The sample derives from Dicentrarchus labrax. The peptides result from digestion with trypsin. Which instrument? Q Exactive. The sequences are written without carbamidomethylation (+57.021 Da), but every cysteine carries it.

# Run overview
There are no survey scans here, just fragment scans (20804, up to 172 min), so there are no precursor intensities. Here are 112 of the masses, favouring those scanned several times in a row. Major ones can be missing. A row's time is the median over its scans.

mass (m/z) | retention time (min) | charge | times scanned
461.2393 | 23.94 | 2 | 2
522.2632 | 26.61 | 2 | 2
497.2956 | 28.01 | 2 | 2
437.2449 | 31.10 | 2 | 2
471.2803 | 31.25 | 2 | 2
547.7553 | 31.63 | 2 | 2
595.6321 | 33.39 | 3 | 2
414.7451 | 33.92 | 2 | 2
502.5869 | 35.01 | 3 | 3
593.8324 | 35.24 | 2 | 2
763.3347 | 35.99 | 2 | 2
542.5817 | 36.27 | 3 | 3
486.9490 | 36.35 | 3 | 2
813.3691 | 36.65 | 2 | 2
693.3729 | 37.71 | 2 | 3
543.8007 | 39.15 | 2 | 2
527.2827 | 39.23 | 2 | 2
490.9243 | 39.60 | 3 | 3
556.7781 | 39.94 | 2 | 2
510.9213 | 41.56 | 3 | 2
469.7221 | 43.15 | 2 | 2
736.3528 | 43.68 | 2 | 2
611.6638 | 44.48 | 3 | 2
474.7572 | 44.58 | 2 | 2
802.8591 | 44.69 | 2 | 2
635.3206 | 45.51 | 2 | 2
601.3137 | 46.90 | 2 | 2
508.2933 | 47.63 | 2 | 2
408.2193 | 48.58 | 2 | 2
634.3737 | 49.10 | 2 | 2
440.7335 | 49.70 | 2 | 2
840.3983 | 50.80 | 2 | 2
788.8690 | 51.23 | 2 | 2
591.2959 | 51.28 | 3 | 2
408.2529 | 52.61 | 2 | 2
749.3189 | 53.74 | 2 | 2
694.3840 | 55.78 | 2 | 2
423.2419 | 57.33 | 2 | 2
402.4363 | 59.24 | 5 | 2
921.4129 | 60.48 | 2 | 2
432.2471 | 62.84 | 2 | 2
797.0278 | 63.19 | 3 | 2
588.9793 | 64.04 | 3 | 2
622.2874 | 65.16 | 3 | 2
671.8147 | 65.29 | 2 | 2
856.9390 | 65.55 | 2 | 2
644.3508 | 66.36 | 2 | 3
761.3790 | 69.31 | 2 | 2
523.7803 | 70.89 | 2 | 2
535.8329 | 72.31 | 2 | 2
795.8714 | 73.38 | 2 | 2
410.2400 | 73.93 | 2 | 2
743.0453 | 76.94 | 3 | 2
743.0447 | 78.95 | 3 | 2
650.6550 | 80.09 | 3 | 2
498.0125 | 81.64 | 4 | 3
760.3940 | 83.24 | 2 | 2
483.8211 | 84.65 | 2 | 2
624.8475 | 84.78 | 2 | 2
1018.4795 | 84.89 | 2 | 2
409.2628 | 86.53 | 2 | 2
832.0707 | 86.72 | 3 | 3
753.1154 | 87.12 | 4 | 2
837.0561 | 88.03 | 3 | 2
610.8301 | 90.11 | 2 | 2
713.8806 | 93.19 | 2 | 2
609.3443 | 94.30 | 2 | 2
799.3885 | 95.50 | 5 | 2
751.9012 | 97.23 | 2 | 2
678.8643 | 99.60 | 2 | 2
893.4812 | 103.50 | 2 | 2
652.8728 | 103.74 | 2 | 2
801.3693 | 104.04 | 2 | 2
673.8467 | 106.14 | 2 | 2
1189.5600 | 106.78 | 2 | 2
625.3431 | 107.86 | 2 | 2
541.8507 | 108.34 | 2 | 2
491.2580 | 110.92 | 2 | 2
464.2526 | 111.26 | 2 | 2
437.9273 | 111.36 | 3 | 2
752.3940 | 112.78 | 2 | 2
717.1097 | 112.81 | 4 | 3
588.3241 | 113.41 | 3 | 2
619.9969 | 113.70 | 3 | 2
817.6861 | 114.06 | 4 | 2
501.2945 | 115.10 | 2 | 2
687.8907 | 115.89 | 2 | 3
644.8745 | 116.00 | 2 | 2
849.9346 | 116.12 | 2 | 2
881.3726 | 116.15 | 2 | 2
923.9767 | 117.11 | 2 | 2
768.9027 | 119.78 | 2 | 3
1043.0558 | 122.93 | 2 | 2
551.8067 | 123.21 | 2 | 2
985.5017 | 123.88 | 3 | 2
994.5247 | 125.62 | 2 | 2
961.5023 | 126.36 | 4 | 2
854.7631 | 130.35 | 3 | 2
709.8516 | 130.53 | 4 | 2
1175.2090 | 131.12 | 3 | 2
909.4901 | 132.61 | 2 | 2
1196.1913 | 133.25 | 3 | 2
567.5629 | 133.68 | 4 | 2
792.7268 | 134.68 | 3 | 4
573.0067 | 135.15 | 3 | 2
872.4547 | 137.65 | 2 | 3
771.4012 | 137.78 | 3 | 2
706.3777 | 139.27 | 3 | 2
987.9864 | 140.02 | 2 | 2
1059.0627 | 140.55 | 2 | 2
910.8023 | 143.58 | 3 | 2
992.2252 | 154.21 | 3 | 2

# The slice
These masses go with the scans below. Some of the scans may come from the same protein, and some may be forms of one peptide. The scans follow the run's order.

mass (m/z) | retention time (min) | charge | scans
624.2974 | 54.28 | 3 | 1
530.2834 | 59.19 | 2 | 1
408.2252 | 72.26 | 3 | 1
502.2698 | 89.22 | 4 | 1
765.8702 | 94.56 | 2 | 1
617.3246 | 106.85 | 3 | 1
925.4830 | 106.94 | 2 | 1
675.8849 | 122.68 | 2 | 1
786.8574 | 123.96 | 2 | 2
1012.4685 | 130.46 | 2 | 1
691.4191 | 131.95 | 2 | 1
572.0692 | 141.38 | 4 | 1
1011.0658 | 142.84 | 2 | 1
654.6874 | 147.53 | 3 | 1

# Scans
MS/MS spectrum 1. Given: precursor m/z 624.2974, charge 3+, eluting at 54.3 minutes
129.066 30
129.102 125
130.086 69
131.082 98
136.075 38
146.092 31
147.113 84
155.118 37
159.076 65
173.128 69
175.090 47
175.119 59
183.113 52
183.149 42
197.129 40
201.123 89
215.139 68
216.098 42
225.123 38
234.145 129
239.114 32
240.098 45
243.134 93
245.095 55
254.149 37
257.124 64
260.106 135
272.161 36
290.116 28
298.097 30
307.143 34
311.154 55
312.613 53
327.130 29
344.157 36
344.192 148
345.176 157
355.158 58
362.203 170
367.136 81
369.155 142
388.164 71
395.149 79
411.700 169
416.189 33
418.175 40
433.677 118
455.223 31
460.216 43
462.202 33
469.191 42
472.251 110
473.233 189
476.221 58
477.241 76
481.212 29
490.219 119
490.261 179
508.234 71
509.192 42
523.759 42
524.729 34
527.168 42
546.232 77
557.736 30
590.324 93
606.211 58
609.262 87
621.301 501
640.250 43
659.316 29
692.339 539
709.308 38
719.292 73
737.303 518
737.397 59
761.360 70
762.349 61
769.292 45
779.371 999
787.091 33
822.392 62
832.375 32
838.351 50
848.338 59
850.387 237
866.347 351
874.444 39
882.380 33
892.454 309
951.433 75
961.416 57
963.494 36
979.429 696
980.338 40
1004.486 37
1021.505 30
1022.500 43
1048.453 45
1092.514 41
Fragment matches: 147.113 = y1, 234.145 = y2, 362.203 = y3, 490.261 = y4, 621.301 = y5, 311.154 = y5++, 692.339 = y6, 779.371 = y7, 892.454 = y8, 1021.505 = y9, 508.234 = b4, 737.303 = b7, 369.155 = b7++, 850.387 = b8, 979.429 = b9, 490.219 = b9++, 1092.514 = b10, 129.102 = y1-H2O, 130.086 = y1-NH3, 344.192 = y3-H2O, 345.176 = y3-NH3, 472.251 = y4-H2O, 473.233 = y4-NH3, 761.360 = y7-H2O, 762.349 = y7-NH3, 874.444 = y8-H2O, 719.292 = b7-H2O, 832.375 = b8-H2O, 961.416 = b9-H2O, 481.212 = b9-H2O++, 183.149 = a2, 709.308 = a7, 822.392 = a8, 951.433 = a9, 131.082 = int SA-CO, 159.076 = int SA, 173.128 = int LS-CO, 183.113 = int LS-H2O, 201.123 = int LS, 215.139 = int LE-CO, 216.098 = int QS, 225.123 = int LE-H2O, 243.134 = int LE, 254.149 = int LSA-H2O, 257.124 = int QQ, 260.106 = int MQ, 272.161 = int LSA, 290.116 = int SAM, 298.097 = int CH, 344.157 = int QQS, 367.136 = int HGGD, 388.164 = int MQQ, 395.149 = int PCH, 418.175 = int SAMQ, 509.192 = int PCHGG
Putative IDs:
1. LPCHGGDLELSAMQQSK (secure, 99%)

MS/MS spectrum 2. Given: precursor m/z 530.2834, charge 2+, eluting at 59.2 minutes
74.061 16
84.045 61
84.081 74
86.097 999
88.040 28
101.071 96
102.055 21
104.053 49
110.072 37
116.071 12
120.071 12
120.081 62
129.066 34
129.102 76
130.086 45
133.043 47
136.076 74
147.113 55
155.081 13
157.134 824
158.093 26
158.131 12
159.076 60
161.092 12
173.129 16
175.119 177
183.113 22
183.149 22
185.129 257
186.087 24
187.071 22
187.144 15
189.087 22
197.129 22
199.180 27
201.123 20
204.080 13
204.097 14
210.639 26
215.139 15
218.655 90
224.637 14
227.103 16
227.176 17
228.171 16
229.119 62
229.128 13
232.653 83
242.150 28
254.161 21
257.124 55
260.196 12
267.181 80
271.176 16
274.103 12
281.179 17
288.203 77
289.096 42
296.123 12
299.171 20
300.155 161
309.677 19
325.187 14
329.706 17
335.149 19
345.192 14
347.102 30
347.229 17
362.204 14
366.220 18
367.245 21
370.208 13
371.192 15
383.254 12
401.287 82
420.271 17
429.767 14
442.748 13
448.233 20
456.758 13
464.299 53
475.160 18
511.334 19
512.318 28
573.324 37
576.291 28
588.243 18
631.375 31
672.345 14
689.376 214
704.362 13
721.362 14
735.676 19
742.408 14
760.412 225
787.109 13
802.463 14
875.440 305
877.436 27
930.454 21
Fragment matches: 175.119 = y1, 288.203 = y2, 401.287 = y3, 689.376 = y5, 345.192 = y5++, 760.412 = y6, 875.440 = y7, 185.129 = b2, 300.155 = b3, 371.192 = b4, 158.093 = y1-NH3, 271.176 = y2-NH3, 511.334 = y4-H2O, 512.318 = y4-NH3, 672.345 = y5-NH3, 157.134 = a2, 159.076 = int DA-CO, 187.071 = int DA, 199.180 = int II-CO, 201.123 = int LD-CO, 227.176 = int II, 229.119 = int LD, 242.150 = int QI, 289.096 = int CQ, 347.102 = int DAC, 475.160 = int DACQ, 84.045 = immonium Q-NH3, 86.097 = immonium L/I, 88.040 = immonium D, 101.071 = immonium Q, 133.043 = immonium C(cam)
Putative IDs:
1. ALDACQIIR (secure, 99%)
Probable second peptide in the scan: AGQLLQLCR (2+), giving 129.066 = b2, 257.124 = b3, 335.149 = y2, 370.208 = b4, 448.233 = y3, 576.291 = y4, 802.463 = y6

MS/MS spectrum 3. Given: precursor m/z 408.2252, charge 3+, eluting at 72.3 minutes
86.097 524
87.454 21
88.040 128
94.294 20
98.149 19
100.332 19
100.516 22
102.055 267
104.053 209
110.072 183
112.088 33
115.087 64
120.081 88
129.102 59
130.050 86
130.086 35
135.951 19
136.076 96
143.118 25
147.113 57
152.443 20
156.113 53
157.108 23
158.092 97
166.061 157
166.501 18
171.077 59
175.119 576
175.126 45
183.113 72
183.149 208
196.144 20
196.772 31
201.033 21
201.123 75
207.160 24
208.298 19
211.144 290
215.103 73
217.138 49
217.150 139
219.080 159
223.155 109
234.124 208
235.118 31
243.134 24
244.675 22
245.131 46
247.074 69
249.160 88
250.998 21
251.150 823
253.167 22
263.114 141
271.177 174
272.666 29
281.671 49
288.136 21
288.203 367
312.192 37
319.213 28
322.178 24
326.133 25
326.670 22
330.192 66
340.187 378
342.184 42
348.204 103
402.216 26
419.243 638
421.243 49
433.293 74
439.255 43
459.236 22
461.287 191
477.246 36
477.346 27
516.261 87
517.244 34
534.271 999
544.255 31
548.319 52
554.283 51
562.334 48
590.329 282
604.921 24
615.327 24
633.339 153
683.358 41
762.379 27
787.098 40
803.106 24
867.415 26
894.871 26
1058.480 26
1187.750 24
Fragment matches: 175.119 = y1, 288.203 = y2, 419.243 = y3, 534.271 = y4, 633.339 = y5, 762.379 = y6, 251.150 = b2, 348.204 = b3, 461.287 = b4, 590.329 = b5, 157.108 = y1-H2O, 158.092 = y1-NH3, 271.177 = y2-NH3, 516.261 = y4-H2O, 517.244 = y4-NH3, 615.327 = y5-H2O, 330.192 = b3-H2O, 459.236 = b8-H2O++, 223.155 = a2, 433.293 = a4, 562.334 = a5, 183.149 = int PL-CO, 211.144 = int PL, 215.103 = int VD, 217.138 = int ML-CO, 219.080 = int DM-CO, 235.118 = int HP, 243.134 = int LE, 245.131 = int ML, 247.074 = int DM, 322.178 = int PLE-H2O, 340.187 = int PLE, 439.255 = int PLEV, 477.246 = int HPLE, 554.283 = int PLEVD, 86.097 = immonium L/I, 88.040 = immonium D, 102.055 = immonium E, 104.053 = immonium M, 110.072 = immonium H, 112.088 = immonium R-NH3
Putative IDs:
1. LHPLEVDMLR (secure, 99%)

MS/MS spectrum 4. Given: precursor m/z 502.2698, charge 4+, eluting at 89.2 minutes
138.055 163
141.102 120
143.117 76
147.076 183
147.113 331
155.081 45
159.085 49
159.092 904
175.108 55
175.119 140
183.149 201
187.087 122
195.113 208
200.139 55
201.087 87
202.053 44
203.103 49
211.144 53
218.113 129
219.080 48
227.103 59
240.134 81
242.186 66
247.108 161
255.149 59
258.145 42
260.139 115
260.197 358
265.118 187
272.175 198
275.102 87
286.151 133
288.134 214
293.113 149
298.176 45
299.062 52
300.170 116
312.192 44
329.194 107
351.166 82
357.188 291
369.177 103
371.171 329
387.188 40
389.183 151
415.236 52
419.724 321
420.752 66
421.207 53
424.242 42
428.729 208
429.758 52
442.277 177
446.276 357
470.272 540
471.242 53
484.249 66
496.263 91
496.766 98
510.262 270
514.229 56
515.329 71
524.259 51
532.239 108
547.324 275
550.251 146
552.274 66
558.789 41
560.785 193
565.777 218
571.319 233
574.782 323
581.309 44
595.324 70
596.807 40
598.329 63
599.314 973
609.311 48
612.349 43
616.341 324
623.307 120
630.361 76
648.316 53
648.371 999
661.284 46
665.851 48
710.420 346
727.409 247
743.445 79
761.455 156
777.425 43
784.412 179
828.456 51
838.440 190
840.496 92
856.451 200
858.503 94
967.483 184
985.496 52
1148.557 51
Fragment matches: 147.113 = y1, 260.197 = y2, 446.276 = y3, 547.324 = y4, 648.371 = y5, 761.455 = y6, 858.503 = y7, 429.758 = y7++, 286.151 = b2, 357.188 = b3, 470.272 = b4, 599.314 = b5, 727.409 = b6, 856.451 = b7, 428.729 = b7++, 510.262 = b8++, 1148.557 = b9, 574.782 = b9++, 623.307 = b10++, 242.186 = y2-H2O, 630.361 = y5-H2O, 743.445 = y6-H2O, 840.496 = y7-H2O, 420.752 = y7-H2O++, 581.309 = b5-H2O, 838.440 = b7-H2O, 419.724 = b7-H2O++, 565.777 = b9-H2O++, 329.194 = a3, 442.277 = a4, 571.319 = a5, 828.456 = a7, 175.108 = int TT-CO, 183.149 = int PL-CO, 201.087 = int EA, 203.103 = int TT, 211.144 = int PL, 227.103 = int EP, 240.134 = int EK-H2O, 258.145 = int EK, 260.139 = int TW-CO, 265.118 = int EY-CO, 272.175 = int WL-CO, 275.102 = int EY-H2O, 288.134 = int TW, 293.113 = int EY, 300.170 = int WL, 312.192 = int PLT, 369.177 = int EKE-H2O, 371.171 = int TTW-H2O, 387.188 = int EKE, 389.183 = int TTW, 421.207 = int KEY, 550.251 = int EKEY, 159.092 = immonium W
Putative IDs:
1. REALEKEYEPLTTWLK (secure, 99%)

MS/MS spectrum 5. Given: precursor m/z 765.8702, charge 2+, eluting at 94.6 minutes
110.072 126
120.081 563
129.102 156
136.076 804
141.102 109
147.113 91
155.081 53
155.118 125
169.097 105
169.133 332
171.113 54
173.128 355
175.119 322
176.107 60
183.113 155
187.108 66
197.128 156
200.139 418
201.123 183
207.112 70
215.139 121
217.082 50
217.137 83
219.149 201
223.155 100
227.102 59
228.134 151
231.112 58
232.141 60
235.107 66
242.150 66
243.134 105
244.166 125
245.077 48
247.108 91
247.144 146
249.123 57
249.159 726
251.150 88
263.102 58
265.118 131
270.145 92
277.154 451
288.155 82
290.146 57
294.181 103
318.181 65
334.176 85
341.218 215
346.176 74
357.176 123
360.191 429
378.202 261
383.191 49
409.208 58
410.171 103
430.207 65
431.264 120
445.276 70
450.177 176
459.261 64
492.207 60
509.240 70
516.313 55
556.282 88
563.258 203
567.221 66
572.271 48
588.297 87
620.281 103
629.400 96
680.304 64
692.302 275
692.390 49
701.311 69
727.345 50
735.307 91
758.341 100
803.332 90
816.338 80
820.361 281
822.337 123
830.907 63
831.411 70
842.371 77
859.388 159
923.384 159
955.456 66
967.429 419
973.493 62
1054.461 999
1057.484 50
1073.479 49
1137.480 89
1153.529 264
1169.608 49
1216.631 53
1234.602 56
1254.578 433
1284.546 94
Fragment matches: 175.119 = y1, 290.146 = y2, 450.177 = y3, 563.258 = y4, 692.302 = y5, 820.361 = y6, 967.429 = y7, 1054.461 = y8, 1153.529 = y9, 1254.578 = y10, 277.154 = b2, 378.202 = b3, 803.332 = y6-NH3, 360.191 = b3-H2O, 459.261 = b4-H2O, 249.159 = a2, 169.097 = int VS-H2O, 173.128 = int TV-CO, 183.113 = int TV-H2O, 187.108 = int VS, 201.123 = int TV, 207.112 = int SF-CO, 215.139 = int EI-CO, 235.107 = int SF, 243.134 = int EI, 247.108 = int YT-H2O, 265.118 = int YT, 270.145 = int TVS-H2O, 288.155 = int TVS, 334.176 = int VSF, 492.207 = int SFQE, 120.081 = immonium F, 136.076 = immonium Y
Putative IDs:
1. LYTVSFQEICDR (secure, 99%)

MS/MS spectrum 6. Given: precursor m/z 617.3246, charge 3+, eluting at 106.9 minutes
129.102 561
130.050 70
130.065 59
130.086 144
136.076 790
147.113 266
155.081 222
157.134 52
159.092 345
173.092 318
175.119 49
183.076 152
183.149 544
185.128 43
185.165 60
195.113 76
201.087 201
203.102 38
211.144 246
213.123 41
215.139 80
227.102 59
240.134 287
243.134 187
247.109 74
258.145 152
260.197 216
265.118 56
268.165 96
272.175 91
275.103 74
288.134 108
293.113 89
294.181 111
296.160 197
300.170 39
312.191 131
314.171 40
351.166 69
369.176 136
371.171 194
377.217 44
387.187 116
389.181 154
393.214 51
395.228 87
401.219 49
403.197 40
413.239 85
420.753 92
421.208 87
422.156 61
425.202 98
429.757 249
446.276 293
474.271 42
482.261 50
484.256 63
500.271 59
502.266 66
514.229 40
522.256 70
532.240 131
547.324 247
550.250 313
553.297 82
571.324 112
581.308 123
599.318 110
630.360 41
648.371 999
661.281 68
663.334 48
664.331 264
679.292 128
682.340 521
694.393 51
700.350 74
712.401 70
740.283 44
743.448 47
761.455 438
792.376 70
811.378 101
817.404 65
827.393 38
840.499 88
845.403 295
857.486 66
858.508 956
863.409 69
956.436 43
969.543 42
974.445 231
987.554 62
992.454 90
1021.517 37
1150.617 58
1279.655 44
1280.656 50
Compared with scan 4, the neutral mass is about 156.10 Da lighter. The peaks in common include that scan's y1, y2, y3, y4, y5, y6, y7 and y7++. Shifted by that mass: that scan's b3 to 201.087 (b2 here), b4 to 314.171 (b3 here), b7 to 700.350 (b6 here), b9 to 992.454 (b8 here).
Fragment matches: 147.113 = y1, 260.197 = y2, 446.276 = y3, 547.324 = y4, 648.371 = y5, 761.455 = y6, 858.508 = y7, 429.757 = y7++, 987.554 = y8, 1150.617 = y9, 1279.655 = y10, 201.087 = b2, 314.171 = b3, 700.350 = b6, 863.409 = b7, 992.454 = b8, 129.102 = y1-H2O, 130.086 = y1-NH3, 630.360 = y5-H2O, 743.448 = y6-H2O, 840.499 = y7-H2O, 420.753 = y7-H2O++, 969.543 = y8-H2O, 183.076 = b2-H2O, 296.160 = b3-H2O, 425.202 = b4-H2O, 553.297 = b5-H2O, 682.340 = b6-H2O, 845.403 = b7-H2O, 974.445 = b8-H2O, 173.092 = a2, 157.134 = int AL-CO, 183.149 = int PL-CO, 185.128 = int AL, 203.102 = int TT, 211.144 = int PL, 215.139 = int LT, 227.102 = int EP, 240.134 = int EK-H2O, 243.134 = int LE, 258.145 = int EK, 265.118 = int EY-CO, 272.175 = int WL-CO, 275.103 = int EY-H2O, 288.134 = int TW, 293.113 = int EY, 294.181 = int PLT-H2O, 300.170 = int WL, 312.191 = int PLT, 369.176 = int EKE-H2O, 371.171 = int TTW-H2O, 387.187 = int EKE, 389.181 = int TTW, 401.219 = int TWL, 403.197 = int KEY-H2O, 413.239 = int PLTT, 421.208 = int KEY, 422.156 = int EYE, 500.271 = int LEKE, 502.266 = int LTTW, 550.250 = int EKEY, 599.318 = int PLTTW, 712.401 = int PLTTWL, 136.076 = immonium Y, 159.092 = immonium W, 1280.656 = y10 isotope
Putative IDs:
1. EALEKEYEPLTTWLK (secure, 99%)

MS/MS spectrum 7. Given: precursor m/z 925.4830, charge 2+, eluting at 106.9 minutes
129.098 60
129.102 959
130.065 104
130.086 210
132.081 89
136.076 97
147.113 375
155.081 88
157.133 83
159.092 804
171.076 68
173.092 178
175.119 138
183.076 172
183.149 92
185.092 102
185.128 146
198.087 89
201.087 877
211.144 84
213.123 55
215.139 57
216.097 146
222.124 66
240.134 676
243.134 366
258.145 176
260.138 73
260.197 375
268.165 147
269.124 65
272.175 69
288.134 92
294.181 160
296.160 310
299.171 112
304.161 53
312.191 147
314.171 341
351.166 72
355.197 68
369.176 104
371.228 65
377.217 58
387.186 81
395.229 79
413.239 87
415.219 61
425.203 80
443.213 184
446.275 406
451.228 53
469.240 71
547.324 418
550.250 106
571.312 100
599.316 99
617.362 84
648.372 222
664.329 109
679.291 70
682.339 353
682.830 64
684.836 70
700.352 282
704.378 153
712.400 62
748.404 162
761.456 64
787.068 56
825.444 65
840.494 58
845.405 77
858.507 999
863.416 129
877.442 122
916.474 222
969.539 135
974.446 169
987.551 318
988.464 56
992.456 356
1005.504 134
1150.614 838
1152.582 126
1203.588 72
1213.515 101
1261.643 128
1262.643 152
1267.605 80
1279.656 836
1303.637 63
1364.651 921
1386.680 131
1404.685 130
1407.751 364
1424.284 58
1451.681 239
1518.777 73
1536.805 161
The same neutral mass as scan 6, at another charge and at about the same time. Shared peaks include that scan's y3, y4, y5, y6, y7, y8, y9 and y10.
Fragment matches: 147.113 = y1, 260.197 = y2, 446.275 = y3, 547.324 = y4, 648.372 = y5, 761.456 = y6, 858.507 = y7, 987.551 = y8, 1150.614 = y9, 1279.656 = y10, 1407.751 = y11, 704.378 = y11++, 1536.805 = y12, 825.444 = y13++, 201.087 = b2, 314.171 = b3, 443.213 = b4, 571.312 = b5, 700.352 = b6, 863.416 = b7, 992.456 = b8, 1303.637 = b11, 1404.685 = b12, 129.102 = y1-H2O, 130.086 = y1-NH3, 840.494 = y7-H2O, 969.539 = y8-H2O, 1261.643 = y10-H2O, 1518.777 = y12-H2O, 183.076 = b2-H2O, 296.160 = b3-H2O, 425.203 = b4-H2O, 682.339 = b6-H2O, 845.405 = b7-H2O, 974.446 = b8-H2O, 1386.680 = b12-H2O, 173.092 = a2, 415.219 = a4, 916.474 = precursor-H2O++, 157.133 = int AL-CO, 183.149 = int PL-CO, 185.128 = int AL, 211.144 = int PL, 215.139 = int LT, 240.134 = int EK-H2O, 243.134 = int LE, 258.145 = int EK, 260.138 = int TW-CO, 288.134 = int TW, 294.181 = int PLT-H2O, 312.191 = int PLT, 369.176 = int EKE-H2O, 371.228 = int LEK, 387.186 = int EKE, 413.239 = int PLTT, 550.250 = int EKEY, 599.316 = int PLTTW, 712.400 = int PLTTWL, 136.076 = immonium Y, 159.092 = immonium W, 1262.643 = y10-H2O isotope
Putative IDs:
1. EALEKEYEPLTTWLK (secure, 99%)

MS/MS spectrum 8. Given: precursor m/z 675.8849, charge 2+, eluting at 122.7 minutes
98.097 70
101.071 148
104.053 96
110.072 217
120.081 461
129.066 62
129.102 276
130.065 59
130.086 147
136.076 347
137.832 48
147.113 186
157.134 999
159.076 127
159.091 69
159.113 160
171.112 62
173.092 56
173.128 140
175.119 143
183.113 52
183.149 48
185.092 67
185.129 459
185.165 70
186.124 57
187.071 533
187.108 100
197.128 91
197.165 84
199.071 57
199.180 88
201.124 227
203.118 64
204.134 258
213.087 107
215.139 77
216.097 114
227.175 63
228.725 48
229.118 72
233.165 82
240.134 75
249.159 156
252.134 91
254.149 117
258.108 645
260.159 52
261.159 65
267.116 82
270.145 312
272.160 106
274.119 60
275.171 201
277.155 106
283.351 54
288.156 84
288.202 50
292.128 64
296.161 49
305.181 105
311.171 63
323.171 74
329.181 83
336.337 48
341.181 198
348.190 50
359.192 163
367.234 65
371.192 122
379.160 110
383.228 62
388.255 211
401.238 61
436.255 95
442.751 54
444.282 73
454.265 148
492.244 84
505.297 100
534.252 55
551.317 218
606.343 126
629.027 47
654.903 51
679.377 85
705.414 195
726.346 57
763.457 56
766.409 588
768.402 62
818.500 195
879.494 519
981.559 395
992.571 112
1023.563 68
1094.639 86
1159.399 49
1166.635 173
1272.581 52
Fragment matches: 147.113 = y1, 204.134 = y2, 275.171 = y3, 388.255 = y4, 551.317 = y5, 679.377 = y6, 766.409 = y7, 879.494 = y8, 992.571 = y9, 1166.635 = y11, 185.129 = b2, 272.160 = b3, 359.192 = b4, 129.102 = y1-H2O, 130.086 = y1-NH3, 186.124 = y2-H2O, 187.108 = y2-NH3, 254.149 = b3-H2O, 341.181 = b4-H2O, 454.265 = b5-H2O, 157.134 = a2, 270.145 = int LSS-H2O, 288.156 = int LSS, 311.171 = int LSQ-H2O, 329.181 = int LSQ, 348.190 = int YLA, 379.160 = int SQY, 401.238 = int LSSL, 492.244 = int LSQY, 101.071 = immonium Q, 136.076 = immonium Y
Putative IDs:
1. ALSSLLSQYLAGK (secure, 99%)

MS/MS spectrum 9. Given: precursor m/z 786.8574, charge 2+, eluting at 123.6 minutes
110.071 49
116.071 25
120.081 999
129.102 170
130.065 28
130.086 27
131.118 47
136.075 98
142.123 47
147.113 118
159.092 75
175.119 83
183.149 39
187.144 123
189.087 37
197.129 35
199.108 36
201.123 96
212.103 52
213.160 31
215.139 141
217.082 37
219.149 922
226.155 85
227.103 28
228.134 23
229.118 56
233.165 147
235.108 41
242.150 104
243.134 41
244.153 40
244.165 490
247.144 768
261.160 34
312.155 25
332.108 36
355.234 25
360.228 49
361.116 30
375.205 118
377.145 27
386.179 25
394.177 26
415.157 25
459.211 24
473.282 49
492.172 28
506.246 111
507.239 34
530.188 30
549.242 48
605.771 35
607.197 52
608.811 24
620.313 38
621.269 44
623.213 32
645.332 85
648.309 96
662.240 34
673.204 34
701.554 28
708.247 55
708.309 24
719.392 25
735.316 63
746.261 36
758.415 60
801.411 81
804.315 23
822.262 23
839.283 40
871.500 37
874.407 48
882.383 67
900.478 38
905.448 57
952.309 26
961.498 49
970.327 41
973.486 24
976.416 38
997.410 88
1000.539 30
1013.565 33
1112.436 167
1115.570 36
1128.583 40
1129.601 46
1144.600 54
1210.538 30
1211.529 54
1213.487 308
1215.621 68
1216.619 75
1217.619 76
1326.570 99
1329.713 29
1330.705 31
Fragment matches: 147.113 = y1, 244.165 = y2, 375.205 = y3, 506.246 = y4, 621.269 = y5, 735.316 = y6, 882.383 = y7, 997.410 = y8, 1112.436 = y9, 1213.487 = y10, 1326.570 = y11, 247.144 = b2, 360.228 = b3, 129.102 = y1-H2O, 130.086 = y1-NH3, 226.155 = y2-H2O, 219.149 = a2, 187.144 = int IT-CO, 189.087 = int TD-CO, 197.129 = int IT-H2O, 215.139 = int IT, 217.082 = int TD, 233.165 = int FI-CO, 261.160 = int FI, 332.108 = int TDD, 361.116 = int NDM, 377.145 = int DFN, 492.172 = int DDFN, 120.081 = immonium F
Putative IDs:
1. VFITDDFNDMMPK (secure, 99%)

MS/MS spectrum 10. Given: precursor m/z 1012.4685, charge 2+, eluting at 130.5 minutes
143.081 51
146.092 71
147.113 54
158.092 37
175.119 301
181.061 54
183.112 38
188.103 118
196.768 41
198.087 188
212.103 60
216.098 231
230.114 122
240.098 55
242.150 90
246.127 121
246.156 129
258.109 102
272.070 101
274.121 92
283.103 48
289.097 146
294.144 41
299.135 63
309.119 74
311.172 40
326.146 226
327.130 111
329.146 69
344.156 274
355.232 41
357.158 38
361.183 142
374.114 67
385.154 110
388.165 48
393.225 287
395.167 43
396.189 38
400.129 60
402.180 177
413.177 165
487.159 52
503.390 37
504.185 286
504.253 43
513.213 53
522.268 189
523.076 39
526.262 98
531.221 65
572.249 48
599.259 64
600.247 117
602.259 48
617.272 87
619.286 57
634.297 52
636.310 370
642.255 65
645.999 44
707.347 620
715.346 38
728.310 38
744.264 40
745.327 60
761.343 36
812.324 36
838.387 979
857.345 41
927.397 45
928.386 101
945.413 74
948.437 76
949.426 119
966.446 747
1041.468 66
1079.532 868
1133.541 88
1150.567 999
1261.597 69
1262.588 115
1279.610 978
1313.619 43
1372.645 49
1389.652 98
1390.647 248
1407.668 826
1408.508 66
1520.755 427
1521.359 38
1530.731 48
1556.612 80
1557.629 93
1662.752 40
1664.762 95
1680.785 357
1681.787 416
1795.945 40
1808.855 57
Fragment matches: 175.119 = y1, 246.156 = y2, 393.225 = y3, 522.268 = y4, 636.310 = y5, 707.347 = y6, 838.387 = y7, 966.446 = y8, 1079.532 = y9, 1150.567 = y10, 1279.610 = y11, 1407.668 = y12, 1520.755 = y13, 1680.785 = y14, 1808.855 = y15, 216.098 = b2, 344.156 = b3, 504.185 = b4, 617.272 = b5, 745.327 = b6, 945.413 = b8, 158.092 = y1-NH3, 504.253 = y4-H2O, 619.286 = y5-NH3, 948.437 = y8-H2O, 949.426 = y8-NH3, 1133.541 = y10-NH3, 1261.597 = y11-H2O, 1262.588 = y11-NH3, 1389.652 = y12-H2O, 1390.647 = y12-NH3, 198.087 = b2-H2O, 326.146 = b3-H2O, 327.130 = b3-NH3, 487.159 = b4-NH3, 599.259 = b5-H2O, 600.247 = b5-NH3, 728.310 = b6-NH3, 857.345 = b7-NH3, 927.397 = b8-H2O, 928.386 = b8-NH3, 1041.468 = b9-NH3, 188.103 = a2, 212.103 = int TQ-H2O, 230.114 = int TQ, 240.098 = int QE-H2O, 242.150 = int LQ, 246.127 = int CL-CO, 258.109 = int QE, 274.121 = int CL, 289.097 = int QC, 329.146 = int QEA, 402.180 = int QCL, 531.221 = int CLQE, 1681.787 = y14 isotope
Putative IDs:
1. NTQCLQEALQMANEFAR (secure, 99%)

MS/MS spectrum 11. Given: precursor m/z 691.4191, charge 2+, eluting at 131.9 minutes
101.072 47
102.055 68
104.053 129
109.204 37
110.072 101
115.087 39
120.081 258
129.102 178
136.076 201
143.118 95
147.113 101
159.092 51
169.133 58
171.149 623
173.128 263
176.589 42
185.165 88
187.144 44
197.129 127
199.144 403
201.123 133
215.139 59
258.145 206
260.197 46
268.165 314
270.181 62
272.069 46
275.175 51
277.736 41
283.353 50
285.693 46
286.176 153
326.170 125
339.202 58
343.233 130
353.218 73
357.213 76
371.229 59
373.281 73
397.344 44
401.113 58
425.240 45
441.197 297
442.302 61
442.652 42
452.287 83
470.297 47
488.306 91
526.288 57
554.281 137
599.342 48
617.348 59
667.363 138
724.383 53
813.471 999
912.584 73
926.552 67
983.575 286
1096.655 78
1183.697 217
Fragment matches: 147.113 = y1, 260.197 = y2, 373.281 = y3, 488.306 = y4, 617.348 = y5, 813.471 = y7, 926.552 = y8, 983.575 = y9, 1096.655 = y10, 1183.697 = y11, 199.144 = b2, 286.176 = b3, 129.102 = y1-H2O, 470.297 = y4-H2O, 599.342 = y5-H2O, 268.165 = b3-H2O, 171.149 = a2, 169.133 = int PV-CO, 173.128 = int SI-CO, 197.129 = int PV, 201.123 = int SI, 258.145 = int SIG, 326.170 = int PVE, 357.213 = int VSIG, 371.229 = int SIGI, 441.197 = int PVED, 554.281 = int PVEDL, 667.363 = int PVEDLL, 102.055 = immonium E
Putative IDs:
1. VVSIGIPVEDLLK (secure, 99%)

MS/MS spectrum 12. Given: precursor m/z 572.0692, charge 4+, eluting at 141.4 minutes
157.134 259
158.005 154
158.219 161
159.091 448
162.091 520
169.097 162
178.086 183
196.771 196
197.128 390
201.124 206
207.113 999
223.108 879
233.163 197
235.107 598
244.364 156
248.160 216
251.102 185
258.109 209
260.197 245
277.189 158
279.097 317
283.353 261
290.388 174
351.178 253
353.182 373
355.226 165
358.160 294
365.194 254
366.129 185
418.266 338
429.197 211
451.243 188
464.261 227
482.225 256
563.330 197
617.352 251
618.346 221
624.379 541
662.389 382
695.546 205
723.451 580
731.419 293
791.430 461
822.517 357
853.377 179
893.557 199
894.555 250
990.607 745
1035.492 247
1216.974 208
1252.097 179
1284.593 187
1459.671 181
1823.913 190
Fragment matches: 260.197 = y2, 624.379 = y5, 723.451 = y6, 822.517 = y7, 893.557 = y8, 990.607 = y9, 235.107 = b2, 207.113 = a2, 351.178 = int VNH, 358.160 = int DEL, 365.194 = int NHI, 366.129 = int SYD, 429.197 = int DELA, 464.261 = int VNHI
Putative IDs:
1. FSYDELALKDLPAVVNHILK (probable, 90%)

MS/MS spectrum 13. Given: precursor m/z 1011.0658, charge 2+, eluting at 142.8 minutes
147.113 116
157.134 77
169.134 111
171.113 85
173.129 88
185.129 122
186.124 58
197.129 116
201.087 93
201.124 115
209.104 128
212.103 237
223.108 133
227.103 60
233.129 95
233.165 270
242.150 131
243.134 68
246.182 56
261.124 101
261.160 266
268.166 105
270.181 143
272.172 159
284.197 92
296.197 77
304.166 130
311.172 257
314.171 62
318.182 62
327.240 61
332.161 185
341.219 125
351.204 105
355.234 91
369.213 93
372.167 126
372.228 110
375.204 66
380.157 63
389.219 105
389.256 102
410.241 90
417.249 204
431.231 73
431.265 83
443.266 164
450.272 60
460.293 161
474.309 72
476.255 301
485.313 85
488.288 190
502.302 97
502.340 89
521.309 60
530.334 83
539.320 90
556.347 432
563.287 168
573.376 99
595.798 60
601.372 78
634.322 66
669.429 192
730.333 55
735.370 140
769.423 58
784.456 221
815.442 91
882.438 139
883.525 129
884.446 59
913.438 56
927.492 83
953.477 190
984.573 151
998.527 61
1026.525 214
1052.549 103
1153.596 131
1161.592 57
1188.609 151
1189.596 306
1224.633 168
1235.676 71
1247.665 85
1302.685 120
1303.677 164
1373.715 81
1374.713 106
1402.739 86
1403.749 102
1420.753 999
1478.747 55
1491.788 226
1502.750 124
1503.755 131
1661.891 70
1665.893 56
Fragment matches: 147.113 = y1, 476.255 = y4, 563.287 = y5, 634.322 = y6, 735.370 = y7, 882.438 = y8, 953.477 = y9, 1052.549 = y10, 1153.596 = y11, 1224.633 = y12, 1420.753 = y14, 1491.788 = y15, 1661.891 = y17, 261.160 = b2, 417.249 = b4, 530.334 = b5, 601.372 = b6, 1402.739 = y14-H2O, 233.165 = a2, 389.256 = a4, 502.340 = a5, 573.376 = a6, 242.150 = int GLA, 268.166 = int APV, 270.181 = int VGL, 304.166 = int FVG, 318.182 = int VAF, 341.219 = int VGLA, 369.213 = int PVAT, 539.320 = int PVATVA, 1403.749 = y14-H2O isotope
Putative IDs:
1. LFVGLAPVATVAFTASPMTK (secure, 99%)

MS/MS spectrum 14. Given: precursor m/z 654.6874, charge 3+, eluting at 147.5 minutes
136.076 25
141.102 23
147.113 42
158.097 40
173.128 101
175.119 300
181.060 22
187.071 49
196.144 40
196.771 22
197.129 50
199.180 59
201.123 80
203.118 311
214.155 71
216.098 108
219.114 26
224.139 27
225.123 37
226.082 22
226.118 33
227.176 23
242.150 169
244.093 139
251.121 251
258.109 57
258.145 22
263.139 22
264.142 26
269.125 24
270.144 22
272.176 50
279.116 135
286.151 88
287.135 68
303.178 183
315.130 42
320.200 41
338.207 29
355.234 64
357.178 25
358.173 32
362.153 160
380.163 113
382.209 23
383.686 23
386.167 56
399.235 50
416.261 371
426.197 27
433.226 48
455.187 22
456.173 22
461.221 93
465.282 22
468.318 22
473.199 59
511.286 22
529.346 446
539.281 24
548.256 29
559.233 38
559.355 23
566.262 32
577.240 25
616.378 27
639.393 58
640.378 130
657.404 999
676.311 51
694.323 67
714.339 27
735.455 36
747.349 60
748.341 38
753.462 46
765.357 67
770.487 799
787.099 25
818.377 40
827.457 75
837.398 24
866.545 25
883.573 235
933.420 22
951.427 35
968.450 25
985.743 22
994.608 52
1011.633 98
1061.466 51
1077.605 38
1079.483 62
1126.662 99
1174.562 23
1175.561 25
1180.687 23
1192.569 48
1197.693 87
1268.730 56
Fragment matches: 175.119 = y1, 303.178 = y2, 416.261 = y3, 529.346 = y4, 657.404 = y5, 770.487 = y6, 883.573 = y7, 1011.633 = y8, 1126.662 = y9, 1197.693 = y10, 1268.730 = y11, 279.116 = b2, 380.163 = b3, 566.262 = b5, 694.323 = b6, 765.357 = b7, 951.427 = b9, 1079.483 = b10, 1192.569 = b11, 286.151 = y2-NH3, 399.235 = y3-NH3, 640.378 = y5-NH3, 753.462 = y6-NH3, 866.545 = y7-NH3, 994.608 = y8-NH3, 362.153 = b3-H2O, 461.221 = b4-H2O, 548.256 = b5-H2O, 676.311 = b6-H2O, 747.349 = b7-H2O, 933.420 = b9-H2O, 1061.466 = b10-H2O, 1174.562 = b11-H2O, 251.121 = a2, 173.128 = int TV-CO, 187.071 = int AD, 199.180 = int LI-CO, 201.123 = int TV, 214.155 = int QL-CO, 216.098 = int SQ, 227.176 = int LI, 242.150 = int QL, 244.093 = int DQ, 258.109 = int AAD, 269.125 = int SQA-H2O, 287.135 = int SQA, 315.130 = int ADQ, 355.234 = int QLI, 357.178 = int DQL, 358.173 = int SQAA, 386.167 = int QAAD, 468.318 = int LIQI, 1175.561 = b11-H2O isotope
Putative IDs:
1. FMTVSQAADQLIQIIQR (secure, 99%)

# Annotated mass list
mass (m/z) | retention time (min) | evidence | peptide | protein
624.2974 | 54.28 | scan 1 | LPCHGGDLELSAMQQSK | CYTB
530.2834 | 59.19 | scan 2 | ALDACQIIR | pudp
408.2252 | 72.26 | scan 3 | LHPLEVDMLR | dph5
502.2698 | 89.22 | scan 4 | REALEKEYEPLTTWLK | Endoplasmin (A0A8C4HS86)
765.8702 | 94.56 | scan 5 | LYTVSFQEICDR | pudp
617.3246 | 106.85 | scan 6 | EALEKEYEPLTTWLK | Endoplasmin (A0A8C4HS86)
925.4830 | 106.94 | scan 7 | EALEKEYEPLTTWLK | Endoplasmin (A0A8C4HS86)
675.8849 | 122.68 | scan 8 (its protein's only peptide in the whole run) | ALSSLLSQYLAGK | ghdc (rests on one peptide)
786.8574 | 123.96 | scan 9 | VFITDDFNDMMPK | Endoplasmin (A0A8C4HS86)
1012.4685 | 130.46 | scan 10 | NTQCLQEALQMANEFAR | AARS
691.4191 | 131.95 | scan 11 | VVSIGIPVEDLLK | AARS
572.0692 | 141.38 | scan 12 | FSYDELALKDLPAVVNHILK | lipf
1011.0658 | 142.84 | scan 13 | LFVGLAPVATVAFTASPMTK | lipf
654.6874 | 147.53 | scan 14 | FMTVSQAADQLIQIIQR | dph5

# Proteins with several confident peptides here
- Scans 2 and 5: 2 peptides of Pseudouridine-5'-phosphatase (pudp, A0A8C4DZL1). These scans cover residues 32-43 and 61-69 of its 235 residues.
- Scans 3 and 14: 2 peptides of diphthine methyl ester synthase (dph5, A0A8P4FZE2). These scans cover residues 187-203 and 258-267 of its 288 residues.
- Scans 4, 6, 7 and 9: 3 peptides of Endoplasmin (A0A8C4HS86). These scans cover residues 419-431 and 611-626 of its 801 residues.
- Scans 10 and 11: 2 peptides of Alanine--tRNA ligase (AARS, A0A8P4G209). These scans cover residues 696-708 and 950-966 of its 972 residues.
- Scans 12 and 13: 2 peptides of Lipase (lipf, A0A8P4GRT7). These scans cover residues 152-171 and 206-225 of its 407 residues.